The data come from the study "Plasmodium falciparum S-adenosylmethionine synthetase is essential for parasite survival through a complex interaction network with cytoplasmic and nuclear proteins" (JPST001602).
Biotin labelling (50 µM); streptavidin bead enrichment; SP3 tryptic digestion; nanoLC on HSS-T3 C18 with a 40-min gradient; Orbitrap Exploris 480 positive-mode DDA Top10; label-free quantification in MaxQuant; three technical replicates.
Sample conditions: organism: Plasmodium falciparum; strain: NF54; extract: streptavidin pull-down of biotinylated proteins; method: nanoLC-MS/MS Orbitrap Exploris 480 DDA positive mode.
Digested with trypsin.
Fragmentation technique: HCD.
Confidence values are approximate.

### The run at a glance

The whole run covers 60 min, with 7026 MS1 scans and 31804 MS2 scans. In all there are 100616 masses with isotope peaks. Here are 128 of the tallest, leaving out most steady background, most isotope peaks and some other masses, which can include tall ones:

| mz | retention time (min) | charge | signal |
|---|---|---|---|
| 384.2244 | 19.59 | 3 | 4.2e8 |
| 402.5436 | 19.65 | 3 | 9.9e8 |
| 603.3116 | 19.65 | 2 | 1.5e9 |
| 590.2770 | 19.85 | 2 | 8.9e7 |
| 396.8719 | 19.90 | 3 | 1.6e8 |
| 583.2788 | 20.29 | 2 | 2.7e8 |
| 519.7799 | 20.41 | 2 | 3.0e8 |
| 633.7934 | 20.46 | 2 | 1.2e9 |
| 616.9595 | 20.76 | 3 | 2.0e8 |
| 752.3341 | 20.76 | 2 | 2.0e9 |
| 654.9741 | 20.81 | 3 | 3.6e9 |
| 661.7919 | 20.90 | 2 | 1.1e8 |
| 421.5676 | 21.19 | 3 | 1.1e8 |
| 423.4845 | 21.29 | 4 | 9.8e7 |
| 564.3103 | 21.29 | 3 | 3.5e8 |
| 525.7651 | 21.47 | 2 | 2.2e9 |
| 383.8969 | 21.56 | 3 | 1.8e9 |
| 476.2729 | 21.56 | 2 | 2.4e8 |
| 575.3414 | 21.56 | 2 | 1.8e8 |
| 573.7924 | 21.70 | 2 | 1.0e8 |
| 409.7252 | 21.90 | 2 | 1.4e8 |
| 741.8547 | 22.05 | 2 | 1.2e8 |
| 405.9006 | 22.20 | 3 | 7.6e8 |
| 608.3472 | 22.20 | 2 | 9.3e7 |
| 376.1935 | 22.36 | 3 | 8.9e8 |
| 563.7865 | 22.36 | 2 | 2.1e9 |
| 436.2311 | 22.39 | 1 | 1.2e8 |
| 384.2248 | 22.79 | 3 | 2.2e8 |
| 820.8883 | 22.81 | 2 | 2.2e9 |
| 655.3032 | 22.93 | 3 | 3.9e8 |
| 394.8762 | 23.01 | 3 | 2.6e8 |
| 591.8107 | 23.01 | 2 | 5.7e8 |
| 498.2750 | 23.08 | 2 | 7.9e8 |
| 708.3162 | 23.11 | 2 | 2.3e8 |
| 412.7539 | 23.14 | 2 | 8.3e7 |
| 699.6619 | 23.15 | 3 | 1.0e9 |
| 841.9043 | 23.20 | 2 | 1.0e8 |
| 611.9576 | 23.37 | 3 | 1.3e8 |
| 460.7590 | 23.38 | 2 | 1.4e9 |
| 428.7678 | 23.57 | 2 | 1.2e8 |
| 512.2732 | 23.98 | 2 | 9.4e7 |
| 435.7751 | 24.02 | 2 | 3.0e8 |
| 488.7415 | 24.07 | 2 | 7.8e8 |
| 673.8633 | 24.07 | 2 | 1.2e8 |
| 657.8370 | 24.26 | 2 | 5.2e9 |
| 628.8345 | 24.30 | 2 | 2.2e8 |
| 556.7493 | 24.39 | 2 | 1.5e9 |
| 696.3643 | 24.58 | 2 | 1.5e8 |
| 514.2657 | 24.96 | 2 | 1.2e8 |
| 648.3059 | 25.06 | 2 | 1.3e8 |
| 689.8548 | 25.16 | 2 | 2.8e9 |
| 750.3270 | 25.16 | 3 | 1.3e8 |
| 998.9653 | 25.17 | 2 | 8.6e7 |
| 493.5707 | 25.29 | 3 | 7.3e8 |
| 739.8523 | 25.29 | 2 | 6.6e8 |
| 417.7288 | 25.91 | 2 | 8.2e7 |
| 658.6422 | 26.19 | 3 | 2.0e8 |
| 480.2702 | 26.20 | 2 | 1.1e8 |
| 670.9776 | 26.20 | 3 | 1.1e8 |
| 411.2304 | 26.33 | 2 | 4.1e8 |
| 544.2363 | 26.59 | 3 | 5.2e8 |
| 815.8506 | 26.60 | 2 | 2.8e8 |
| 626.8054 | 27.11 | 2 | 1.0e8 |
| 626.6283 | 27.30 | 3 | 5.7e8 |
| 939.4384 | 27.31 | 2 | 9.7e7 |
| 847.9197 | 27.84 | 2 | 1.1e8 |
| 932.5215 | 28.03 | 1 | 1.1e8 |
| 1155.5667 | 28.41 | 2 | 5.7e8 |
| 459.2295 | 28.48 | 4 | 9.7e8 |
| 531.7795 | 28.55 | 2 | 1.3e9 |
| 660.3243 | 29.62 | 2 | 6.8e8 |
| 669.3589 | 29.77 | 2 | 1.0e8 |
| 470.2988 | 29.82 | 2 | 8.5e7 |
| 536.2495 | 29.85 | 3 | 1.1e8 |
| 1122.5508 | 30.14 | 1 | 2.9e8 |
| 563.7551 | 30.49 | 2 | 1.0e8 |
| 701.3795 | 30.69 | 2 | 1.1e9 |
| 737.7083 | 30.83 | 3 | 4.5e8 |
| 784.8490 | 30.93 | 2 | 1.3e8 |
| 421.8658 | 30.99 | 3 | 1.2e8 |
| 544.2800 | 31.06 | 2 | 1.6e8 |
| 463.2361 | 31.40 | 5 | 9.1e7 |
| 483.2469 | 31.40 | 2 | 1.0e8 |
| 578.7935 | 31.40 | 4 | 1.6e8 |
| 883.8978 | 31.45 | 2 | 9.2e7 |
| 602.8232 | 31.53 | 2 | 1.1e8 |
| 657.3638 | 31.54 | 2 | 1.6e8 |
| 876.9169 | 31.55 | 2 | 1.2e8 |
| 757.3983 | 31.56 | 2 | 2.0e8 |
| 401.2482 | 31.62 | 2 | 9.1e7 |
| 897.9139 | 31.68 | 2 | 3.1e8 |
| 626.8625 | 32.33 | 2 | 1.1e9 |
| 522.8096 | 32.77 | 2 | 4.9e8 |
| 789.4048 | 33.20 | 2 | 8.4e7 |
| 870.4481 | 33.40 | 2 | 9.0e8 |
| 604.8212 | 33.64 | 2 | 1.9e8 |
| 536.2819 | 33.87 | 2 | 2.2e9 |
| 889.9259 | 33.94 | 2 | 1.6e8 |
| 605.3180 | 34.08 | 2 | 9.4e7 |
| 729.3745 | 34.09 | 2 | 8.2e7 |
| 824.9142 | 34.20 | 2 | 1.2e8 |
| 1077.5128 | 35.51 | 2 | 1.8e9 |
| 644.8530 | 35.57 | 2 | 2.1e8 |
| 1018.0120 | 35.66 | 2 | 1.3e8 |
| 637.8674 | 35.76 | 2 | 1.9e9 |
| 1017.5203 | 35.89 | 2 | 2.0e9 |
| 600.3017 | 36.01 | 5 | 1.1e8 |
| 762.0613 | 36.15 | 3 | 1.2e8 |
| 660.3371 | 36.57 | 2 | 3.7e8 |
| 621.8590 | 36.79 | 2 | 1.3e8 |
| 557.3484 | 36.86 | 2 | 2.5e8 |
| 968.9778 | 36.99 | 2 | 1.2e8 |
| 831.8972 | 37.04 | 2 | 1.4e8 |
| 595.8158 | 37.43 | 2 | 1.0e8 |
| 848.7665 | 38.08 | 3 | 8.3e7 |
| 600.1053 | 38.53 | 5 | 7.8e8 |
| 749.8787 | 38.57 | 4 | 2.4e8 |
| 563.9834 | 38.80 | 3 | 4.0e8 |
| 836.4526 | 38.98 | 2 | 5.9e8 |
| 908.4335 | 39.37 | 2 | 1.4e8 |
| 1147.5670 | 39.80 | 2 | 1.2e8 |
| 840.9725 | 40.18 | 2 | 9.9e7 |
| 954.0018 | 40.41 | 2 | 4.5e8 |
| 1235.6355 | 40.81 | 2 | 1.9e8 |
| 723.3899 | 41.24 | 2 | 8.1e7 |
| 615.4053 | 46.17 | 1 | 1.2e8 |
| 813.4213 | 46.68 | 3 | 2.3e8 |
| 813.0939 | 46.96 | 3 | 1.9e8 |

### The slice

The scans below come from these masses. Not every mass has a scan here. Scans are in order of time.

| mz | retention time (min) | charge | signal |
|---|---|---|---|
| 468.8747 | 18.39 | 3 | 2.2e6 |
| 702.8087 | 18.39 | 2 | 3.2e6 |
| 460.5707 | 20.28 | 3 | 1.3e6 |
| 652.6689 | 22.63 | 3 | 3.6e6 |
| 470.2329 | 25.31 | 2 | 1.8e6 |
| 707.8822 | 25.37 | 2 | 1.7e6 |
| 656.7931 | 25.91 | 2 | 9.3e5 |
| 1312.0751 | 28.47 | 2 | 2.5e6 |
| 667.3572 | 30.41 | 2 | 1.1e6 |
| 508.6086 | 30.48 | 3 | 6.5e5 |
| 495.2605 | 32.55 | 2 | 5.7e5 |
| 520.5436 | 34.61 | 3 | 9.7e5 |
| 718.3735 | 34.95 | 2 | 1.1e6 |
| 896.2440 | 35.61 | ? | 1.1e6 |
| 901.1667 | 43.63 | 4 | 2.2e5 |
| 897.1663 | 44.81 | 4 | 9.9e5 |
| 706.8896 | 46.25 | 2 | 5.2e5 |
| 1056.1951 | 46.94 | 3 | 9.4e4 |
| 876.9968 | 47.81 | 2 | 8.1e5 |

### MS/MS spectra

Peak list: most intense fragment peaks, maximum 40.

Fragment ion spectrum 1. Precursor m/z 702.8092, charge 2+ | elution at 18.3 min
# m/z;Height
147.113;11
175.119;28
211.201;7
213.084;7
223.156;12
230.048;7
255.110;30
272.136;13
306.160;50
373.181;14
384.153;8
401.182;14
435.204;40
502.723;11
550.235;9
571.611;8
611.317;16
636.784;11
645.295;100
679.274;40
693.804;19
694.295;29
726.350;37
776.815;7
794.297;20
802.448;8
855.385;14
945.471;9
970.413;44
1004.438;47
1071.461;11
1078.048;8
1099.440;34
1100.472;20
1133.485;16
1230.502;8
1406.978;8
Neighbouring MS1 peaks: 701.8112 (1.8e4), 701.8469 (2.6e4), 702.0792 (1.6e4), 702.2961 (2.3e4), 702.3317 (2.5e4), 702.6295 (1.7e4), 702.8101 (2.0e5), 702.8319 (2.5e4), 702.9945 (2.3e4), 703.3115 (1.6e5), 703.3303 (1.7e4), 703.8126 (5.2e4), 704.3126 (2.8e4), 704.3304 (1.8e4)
Best candidate: DREPIDEDEMR [firm, 99%]
Annotated peaks:
175.119,y1
255.110,b2-NH3
272.136,b2
306.160,y2
373.181,a3
384.153,b3-NH3
401.182,b3
435.204,y3
502.723,y8^2+
550.235,y4
611.317,b5
636.784,y10-NH3^2+
645.295,y10^2+
679.274,y5
693.804,precursor-H2O^2+
694.295,precursor-NH3^2+
726.350,b6
794.297,y6
855.385,b7
970.413,b8
1004.438,y8
1133.485,y9
1230.502,b10

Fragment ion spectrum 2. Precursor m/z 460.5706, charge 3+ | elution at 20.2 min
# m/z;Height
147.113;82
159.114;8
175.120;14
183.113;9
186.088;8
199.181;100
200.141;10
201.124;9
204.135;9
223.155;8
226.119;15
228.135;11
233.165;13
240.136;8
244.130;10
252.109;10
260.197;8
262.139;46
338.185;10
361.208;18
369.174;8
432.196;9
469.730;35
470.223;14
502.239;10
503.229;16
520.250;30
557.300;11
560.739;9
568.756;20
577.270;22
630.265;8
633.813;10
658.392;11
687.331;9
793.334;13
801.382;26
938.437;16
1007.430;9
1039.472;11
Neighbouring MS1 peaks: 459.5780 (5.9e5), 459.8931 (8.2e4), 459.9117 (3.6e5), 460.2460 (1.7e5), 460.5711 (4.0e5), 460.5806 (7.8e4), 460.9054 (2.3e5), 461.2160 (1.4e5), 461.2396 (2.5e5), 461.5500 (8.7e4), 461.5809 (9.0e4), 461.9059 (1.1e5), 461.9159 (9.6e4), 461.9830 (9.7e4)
Best candidate: LINTHNYYVDK [firm, 99%]
Annotated peaks:
147.113,y1
199.181,a2
200.141,int. IN-CO
228.135,int. IN
244.130,y2-H2O
252.109,int. HN
262.139,y2
338.185,b6-H2O^2+
361.208,y3
469.730,y7^2+
520.250,y8^2+
568.756,y9-NH3^2+
577.270,y9^2+
633.813,y10^2+
687.331,y5
801.382,y6
938.437,y7
1039.472,y8

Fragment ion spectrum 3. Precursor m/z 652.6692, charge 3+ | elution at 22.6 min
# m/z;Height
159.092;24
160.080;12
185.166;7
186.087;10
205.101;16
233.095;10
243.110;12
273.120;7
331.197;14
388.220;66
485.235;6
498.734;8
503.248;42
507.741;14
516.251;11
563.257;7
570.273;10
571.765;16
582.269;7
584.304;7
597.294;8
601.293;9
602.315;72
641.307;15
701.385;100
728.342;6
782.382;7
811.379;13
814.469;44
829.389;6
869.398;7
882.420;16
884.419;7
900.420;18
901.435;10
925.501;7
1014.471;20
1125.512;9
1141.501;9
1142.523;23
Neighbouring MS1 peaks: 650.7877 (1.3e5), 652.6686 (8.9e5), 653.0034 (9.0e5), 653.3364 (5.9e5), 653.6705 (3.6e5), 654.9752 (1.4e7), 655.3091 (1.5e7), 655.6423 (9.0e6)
Best candidate: MTTVHASTANQLVVDGPSK [firm, 99%]
Annotated peaks:
186.087,int. AN
205.101,a2
233.095,b2
243.110,int. NQ
331.197,y3
388.220,y4
485.235,y5-H2O
498.734,b10-H2O^2+
503.248,y5
507.741,b10^2+
563.257,b11-NH3^2+
570.273,b5
571.765,b11^2+
584.304,y6-H2O
602.315,y6
641.307,b6
701.385,y7
728.342,b7
811.379,b8-H2O
814.469,y8
829.389,b8
882.420,b9-H2O
900.420,b9
925.501,y9-NH3
1014.471,b10
1125.512,b11-NH3
1142.523,b11

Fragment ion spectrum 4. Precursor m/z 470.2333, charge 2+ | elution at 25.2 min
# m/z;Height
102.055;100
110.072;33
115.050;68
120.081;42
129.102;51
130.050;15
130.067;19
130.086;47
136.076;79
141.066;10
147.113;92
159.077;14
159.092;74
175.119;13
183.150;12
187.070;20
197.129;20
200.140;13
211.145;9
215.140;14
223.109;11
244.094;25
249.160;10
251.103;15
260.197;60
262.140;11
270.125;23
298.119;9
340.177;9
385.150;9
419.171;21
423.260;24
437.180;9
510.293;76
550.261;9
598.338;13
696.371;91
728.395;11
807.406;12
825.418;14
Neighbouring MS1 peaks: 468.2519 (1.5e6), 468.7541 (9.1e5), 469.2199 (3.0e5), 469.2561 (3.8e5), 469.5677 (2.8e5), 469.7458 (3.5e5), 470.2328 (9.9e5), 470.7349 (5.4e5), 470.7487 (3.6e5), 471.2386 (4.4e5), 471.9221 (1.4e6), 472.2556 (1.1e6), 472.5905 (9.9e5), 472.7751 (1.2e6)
Best candidate: GGEWSYLK [good, 95%]
Annotated peaks:
102.055,E immonium
115.050,b2
129.102,y1-H2O
130.086,y1-NH3
136.076,Y immonium
147.113,y1
159.077,int. GE-CO
159.092,W immonium
187.070,int. GE
223.109,int. SY-CO
244.094,b3
251.103,int. SY
260.197,y2
340.177,y5-NH3^2+
419.171,int. WSY-H2O
423.260,y3
437.180,int. WSY
510.293,y4
696.371,y5
807.406,y6-H2O
825.418,y6

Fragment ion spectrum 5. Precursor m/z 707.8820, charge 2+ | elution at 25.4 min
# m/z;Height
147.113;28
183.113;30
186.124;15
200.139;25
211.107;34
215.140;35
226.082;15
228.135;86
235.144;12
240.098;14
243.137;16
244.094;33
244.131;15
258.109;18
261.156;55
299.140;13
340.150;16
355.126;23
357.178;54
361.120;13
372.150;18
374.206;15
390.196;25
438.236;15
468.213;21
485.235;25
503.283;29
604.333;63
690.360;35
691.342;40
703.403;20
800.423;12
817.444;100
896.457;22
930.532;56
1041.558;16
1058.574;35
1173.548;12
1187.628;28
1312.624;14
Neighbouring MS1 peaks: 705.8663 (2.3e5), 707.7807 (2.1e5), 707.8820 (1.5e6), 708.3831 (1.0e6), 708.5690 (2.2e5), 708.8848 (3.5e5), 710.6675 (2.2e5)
Best candidate: LNEQINVTLENK [firm, 99%]
Annotated peaks:
147.113,y1
200.139,a2
211.107,b2-NH3
215.140,int. TL
226.082,int. NE-H2O
228.135,b2
240.098,int. EQ-H2O
244.094,int. NE
244.131,y2-NH3
258.109,int. EQ
261.156,y2
340.150,b3-NH3
357.178,b3
372.150,int. NEQ
390.196,y3
468.213,b4-NH3
485.235,b4
503.283,y4
604.333,y5
703.403,y6
800.423,y7-NH3
817.444,y7
930.532,y8
1041.558,y9-NH3
1058.574,y9
1187.628,y10

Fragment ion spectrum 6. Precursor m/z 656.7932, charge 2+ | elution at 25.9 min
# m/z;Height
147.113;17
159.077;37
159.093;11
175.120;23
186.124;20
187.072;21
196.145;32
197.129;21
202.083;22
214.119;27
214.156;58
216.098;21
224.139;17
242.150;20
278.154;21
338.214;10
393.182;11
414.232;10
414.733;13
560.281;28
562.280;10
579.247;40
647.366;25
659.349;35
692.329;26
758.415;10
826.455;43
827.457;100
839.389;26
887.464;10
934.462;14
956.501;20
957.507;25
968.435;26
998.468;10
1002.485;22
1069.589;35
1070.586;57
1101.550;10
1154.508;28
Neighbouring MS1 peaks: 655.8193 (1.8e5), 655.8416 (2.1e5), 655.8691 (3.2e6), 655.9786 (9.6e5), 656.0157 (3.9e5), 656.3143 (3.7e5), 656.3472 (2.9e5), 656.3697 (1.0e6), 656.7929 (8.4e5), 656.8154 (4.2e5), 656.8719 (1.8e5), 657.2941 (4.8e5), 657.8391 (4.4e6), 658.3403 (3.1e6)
Best candidate: SAGEEFLGEDMK [firm, 99%]
Annotated peaks:
147.113,y1
159.077,b2
216.098,b3
278.154,y2
393.182,y3
579.247,y5
692.329,y6
968.435,y8
1154.508,y10

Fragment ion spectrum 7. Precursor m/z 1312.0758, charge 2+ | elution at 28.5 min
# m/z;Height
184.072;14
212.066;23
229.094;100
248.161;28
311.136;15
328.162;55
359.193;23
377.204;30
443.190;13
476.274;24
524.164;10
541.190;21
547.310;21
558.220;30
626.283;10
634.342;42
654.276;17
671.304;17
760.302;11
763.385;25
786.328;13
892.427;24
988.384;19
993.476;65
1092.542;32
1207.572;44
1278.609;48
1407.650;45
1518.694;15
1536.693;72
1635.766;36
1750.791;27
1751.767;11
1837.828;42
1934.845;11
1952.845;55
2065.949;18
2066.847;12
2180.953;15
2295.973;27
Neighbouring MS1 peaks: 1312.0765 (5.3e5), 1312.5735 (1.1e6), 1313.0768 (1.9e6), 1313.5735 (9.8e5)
Best candidate: NNVDDLDSDVEEADVTEESAVETK [firm, 99%]
Annotated peaks:
212.066,b2-NH3
229.094,b2
248.161,y2
311.136,b3-NH3
328.162,b3
359.193,y3-H2O
377.204,y3
443.190,b4
476.274,y4
541.190,b5-NH3
547.310,y5
558.220,b5
634.342,y6
654.276,b6-NH3
671.304,b6
763.385,y7
786.328,b7
892.427,y8
988.384,b9
993.476,y9
1092.542,y10
1207.572,y11
1278.609,y12
1407.650,y13
1518.694,y14-H2O
1536.693,y14
1635.766,y15
1750.791,y16
1837.828,y17
1934.845,y18-H2O
1952.845,y18
2065.949,y19
2180.953,y20
2295.973,y21

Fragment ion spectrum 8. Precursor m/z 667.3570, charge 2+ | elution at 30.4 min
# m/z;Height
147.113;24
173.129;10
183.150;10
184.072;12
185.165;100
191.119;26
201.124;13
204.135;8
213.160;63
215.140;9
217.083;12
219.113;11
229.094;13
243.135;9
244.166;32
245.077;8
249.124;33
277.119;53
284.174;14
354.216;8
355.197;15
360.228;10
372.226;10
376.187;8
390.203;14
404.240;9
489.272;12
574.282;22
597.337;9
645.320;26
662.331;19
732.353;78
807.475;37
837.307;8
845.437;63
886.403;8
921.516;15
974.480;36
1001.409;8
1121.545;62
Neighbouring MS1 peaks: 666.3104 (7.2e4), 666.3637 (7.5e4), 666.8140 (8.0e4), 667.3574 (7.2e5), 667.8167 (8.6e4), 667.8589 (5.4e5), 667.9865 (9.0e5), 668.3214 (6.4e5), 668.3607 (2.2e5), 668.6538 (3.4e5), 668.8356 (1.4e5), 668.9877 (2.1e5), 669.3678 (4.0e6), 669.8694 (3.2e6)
Best candidate: LVFELSASDQPK [firm, 99%]
Annotated peaks:
147.113,y1
173.129,int. LS-CO
185.165,a2
201.124,int. LS
213.160,b2
215.140,int. EL-CO
243.135,int. EL
244.166,y2
249.124,int. FE-CO
277.119,int. FE
354.216,y3-H2O
355.197,y3-NH3
360.228,b3
372.226,y3
376.187,int. VFE
390.203,int. FEL
489.272,b4
574.282,y5
645.320,y6
732.353,y7
845.437,y8
974.480,y9
1121.545,y10
Looks chimeric with: NNYDENSMLNPIDVVHK [z=3] - b2 229.094, y2 284.174, y5 597.337, y7 807.475, b7 837.307, y8 921.516

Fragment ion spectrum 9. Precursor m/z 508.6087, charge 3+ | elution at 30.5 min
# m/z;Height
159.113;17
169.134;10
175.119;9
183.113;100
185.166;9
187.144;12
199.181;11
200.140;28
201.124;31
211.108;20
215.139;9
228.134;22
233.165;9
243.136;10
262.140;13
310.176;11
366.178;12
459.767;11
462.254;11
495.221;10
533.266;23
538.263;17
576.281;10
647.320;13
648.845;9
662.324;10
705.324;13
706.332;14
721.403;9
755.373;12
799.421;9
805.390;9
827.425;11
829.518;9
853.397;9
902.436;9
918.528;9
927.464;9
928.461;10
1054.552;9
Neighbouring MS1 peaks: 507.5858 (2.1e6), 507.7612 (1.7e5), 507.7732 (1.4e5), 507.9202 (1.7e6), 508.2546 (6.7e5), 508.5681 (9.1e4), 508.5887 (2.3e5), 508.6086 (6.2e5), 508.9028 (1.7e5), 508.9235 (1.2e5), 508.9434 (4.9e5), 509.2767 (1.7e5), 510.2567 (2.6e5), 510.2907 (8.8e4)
Best candidate: LNIENIDHLSIDK [good, 90%]
Annotated peaks:
200.140,a2
211.108,b2-NH3
228.134,b2
262.140,y2
366.178,int. IDH
462.254,y4
648.845,y11^2+
827.425,y7
1054.552,y9

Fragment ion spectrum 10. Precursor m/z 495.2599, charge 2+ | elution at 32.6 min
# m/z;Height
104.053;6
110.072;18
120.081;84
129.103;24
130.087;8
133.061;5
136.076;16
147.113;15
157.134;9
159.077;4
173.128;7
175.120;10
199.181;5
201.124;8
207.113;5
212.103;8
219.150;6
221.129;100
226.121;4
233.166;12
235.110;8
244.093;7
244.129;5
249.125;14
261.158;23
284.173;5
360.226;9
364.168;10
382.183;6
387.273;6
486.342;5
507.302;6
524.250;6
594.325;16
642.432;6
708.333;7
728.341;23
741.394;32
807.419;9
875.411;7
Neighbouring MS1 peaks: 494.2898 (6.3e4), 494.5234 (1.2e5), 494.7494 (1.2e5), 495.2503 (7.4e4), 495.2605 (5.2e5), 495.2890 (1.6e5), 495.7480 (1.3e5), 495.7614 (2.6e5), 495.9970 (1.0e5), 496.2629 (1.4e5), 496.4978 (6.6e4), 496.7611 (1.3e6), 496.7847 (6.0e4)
Best candidate: TFFSFVNK [firm, 99%]
Annotated peaks:
120.081,F immonium
129.103,y1-H2O
130.087,y1-NH3
147.113,y1
207.113,int. FS-CO
221.129,a2
235.110,int. FS
244.129,y2-NH3
249.125,b2
261.158,y2
360.226,y3
507.302,y4
594.325,y5
741.394,y6

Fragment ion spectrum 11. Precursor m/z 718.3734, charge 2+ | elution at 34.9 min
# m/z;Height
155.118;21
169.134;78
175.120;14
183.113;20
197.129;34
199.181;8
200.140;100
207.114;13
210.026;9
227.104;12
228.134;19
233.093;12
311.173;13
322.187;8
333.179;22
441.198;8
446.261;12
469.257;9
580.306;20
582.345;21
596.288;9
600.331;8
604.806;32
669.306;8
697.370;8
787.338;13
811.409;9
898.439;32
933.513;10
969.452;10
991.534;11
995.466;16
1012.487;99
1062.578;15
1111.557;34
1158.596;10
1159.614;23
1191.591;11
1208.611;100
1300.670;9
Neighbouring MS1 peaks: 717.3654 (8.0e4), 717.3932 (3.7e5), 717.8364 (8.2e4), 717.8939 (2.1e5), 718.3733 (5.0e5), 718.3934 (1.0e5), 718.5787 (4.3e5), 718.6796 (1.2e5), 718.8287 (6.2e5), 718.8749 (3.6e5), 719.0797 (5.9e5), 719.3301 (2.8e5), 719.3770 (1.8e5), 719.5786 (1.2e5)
Best candidate: NLPVNSNDLFFR [firm, 99%]
Annotated peaks:
169.134,int. PV-CO
175.120,y1
197.129,int. PV
200.140,a2
228.134,b2
311.173,int. PVN
322.187,y2
469.257,y3
582.345,y4
596.288,y10-NH3^2+
604.806,y10^2+
697.370,y5
811.409,y6
898.439,y7
995.466,y8-NH3
1012.487,y8
1111.557,y9
1191.591,y10-NH3
1208.611,y10

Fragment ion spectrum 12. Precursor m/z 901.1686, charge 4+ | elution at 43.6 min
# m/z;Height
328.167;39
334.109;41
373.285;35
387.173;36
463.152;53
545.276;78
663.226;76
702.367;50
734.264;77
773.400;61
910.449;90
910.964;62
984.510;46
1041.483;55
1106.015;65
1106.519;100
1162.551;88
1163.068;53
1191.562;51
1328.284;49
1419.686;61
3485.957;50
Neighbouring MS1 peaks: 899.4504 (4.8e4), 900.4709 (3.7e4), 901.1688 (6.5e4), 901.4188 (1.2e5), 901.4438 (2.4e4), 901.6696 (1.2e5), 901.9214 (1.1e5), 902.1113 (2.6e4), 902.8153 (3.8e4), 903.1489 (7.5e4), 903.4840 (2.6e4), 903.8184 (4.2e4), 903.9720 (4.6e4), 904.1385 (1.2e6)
Best candidate: ADM(ox)EAEAPTFQALEDFSAELIDSGHHASPEIEK [good, 90%]
Annotated peaks:
334.109,b3
463.152,b4
663.226,b6
702.367,y6
734.264,b7
773.400,y7
910.449,y8
1041.483,y19^2+
1106.015,y20^2+
1106.519,y20^2+ 13C
1162.551,y21^2+
1191.562,y11
1419.686,y13

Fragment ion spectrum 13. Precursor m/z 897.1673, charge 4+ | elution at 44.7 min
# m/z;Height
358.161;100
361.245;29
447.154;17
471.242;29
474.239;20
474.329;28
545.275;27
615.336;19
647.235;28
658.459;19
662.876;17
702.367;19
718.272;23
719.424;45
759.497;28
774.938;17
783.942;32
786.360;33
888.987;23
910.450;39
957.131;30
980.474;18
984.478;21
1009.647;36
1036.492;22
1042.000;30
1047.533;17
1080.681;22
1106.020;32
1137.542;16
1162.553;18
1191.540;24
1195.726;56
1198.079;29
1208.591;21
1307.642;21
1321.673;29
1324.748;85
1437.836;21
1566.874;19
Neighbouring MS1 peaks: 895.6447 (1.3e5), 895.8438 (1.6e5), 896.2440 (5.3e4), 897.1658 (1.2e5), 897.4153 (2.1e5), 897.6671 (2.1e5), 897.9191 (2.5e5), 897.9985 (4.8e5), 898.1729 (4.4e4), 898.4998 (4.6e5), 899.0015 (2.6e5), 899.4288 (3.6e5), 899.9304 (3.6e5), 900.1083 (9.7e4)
Against scan 12, the neutral mass is about 16.01 Da lighter. Recurring here: that scan's y6, y8, y20^2+ and y21^2+. Shifted by that mass: scan 12's b4 to 447.154, b6 to 647.235, b7 to 718.272.
Best candidate: ADMEAEAPTFQALEDFSAELIDSGHHASPEIEK [good, 90%]
Annotated peaks:
447.154,b4
545.275,int. PTFQA
615.336,y5
647.235,b6
702.367,y6
718.272,b7
910.450,y8
980.474,y27^3+
1047.533,y9
1106.020,y20^2+
1162.553,y21^2+
1198.079,y22^2+
Looks chimeric with: DIEIEDAIHTAILTLK [z=2] - b3 358.161, y3 361.245, b4 471.242, y4 474.329, y7 759.497, y9 1009.647, b9 1036.492, y10 1080.681, b10 1137.542, b12 1321.673, y12 1324.748, y13 1437.836, y14 1566.874

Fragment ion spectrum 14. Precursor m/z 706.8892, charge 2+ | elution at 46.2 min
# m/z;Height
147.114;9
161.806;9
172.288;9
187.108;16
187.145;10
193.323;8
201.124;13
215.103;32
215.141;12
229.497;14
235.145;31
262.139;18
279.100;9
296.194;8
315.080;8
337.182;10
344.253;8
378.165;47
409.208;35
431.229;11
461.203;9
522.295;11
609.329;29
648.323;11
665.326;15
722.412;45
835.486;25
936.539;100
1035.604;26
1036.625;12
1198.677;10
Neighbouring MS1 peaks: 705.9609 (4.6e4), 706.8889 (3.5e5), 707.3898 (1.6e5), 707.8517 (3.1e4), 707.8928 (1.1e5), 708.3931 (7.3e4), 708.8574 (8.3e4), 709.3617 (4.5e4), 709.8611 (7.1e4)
Best candidate: VDYVTILSLFDK [firm, 99%]
Annotated peaks:
147.114,y1
187.108,a2
187.145,int. TI-CO
201.124,int. VT
215.103,b2
215.141,int. TI
262.139,y2
279.100,int. DY
378.165,b3
409.208,y3
522.295,y4
609.329,y5
722.412,y6
835.486,y7
936.539,y8
1035.604,y9
1198.677,y10

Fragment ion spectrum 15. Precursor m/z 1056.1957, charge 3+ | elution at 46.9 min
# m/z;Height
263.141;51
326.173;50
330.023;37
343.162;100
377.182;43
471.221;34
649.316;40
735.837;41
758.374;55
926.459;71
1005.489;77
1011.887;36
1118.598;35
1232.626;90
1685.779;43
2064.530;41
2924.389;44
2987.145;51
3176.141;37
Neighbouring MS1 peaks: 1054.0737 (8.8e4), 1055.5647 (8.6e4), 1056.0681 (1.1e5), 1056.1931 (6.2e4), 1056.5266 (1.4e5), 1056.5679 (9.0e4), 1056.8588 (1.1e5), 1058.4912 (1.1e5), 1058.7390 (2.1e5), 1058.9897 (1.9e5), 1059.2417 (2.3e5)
Best candidate: NDIINENINPLDVQNDININEIIEEMK [tentative, 60%]
Annotated peaks:
326.173,int. PLD
343.162,b3
471.221,int. INEN
649.316,y5
926.459,b8
1005.489,y8
1118.598,y9
1232.626,y10
1685.779,y14-NH3

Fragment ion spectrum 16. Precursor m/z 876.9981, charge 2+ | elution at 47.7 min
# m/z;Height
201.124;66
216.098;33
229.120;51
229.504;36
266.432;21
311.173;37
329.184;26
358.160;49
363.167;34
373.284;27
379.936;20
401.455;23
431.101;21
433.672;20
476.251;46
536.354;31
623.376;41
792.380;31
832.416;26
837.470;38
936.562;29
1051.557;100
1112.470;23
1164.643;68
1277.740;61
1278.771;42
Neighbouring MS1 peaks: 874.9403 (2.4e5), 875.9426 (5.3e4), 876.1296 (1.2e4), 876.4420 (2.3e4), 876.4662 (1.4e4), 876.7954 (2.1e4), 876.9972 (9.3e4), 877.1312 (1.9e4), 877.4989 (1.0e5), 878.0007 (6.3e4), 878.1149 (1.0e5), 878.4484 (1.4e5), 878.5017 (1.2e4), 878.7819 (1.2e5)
Best candidate: ISQFLIDVVDSYIIK [firm, 99%]
Annotated peaks:
201.124,b2
216.098,int. SQ
229.120,int. ID
311.173,b3-H2O
329.184,b3
363.167,int. SQF
373.284,y3
476.251,b4
536.354,y4
623.376,y5
837.470,y7
1051.557,y9
1164.643,y10
1277.740,y11

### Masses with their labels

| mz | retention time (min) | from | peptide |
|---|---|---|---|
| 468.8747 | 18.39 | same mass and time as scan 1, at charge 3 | DREPIDEDEMR |
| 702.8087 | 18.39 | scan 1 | DREPIDEDEMR |
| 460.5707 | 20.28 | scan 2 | LINTHNYYVDK |
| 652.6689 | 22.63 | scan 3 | MTTVHASTANQLVVDGPSK |
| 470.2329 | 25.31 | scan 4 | GGEWSYLK |
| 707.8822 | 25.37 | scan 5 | LNEQINVTLENK |
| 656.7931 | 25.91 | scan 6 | SAGEEFLGEDMK |
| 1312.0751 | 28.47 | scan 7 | NNVDDLDSDVEEADVTEESAVETK |
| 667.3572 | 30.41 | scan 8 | LVFELSASDQPK |
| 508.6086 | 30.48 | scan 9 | LNIENIDHLSIDK |
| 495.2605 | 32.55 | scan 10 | TFFSFVNK |
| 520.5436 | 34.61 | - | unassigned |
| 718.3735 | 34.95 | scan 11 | NLPVNSNDLFFR |
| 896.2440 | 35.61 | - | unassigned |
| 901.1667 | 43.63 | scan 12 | ADM(ox)EAEAPTFQALEDFSAELIDSGHHASPEIEK |
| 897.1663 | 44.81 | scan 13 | ADMEAEAPTFQALEDFSAELIDSGHHASPEIEK |
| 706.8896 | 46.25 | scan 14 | VDYVTILSLFDK |
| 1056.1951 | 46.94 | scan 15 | NDIINENINPLDVQNDININEIIEEMK (uncertain) |
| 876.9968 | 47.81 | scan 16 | ISQFLIDVVDSYIIK |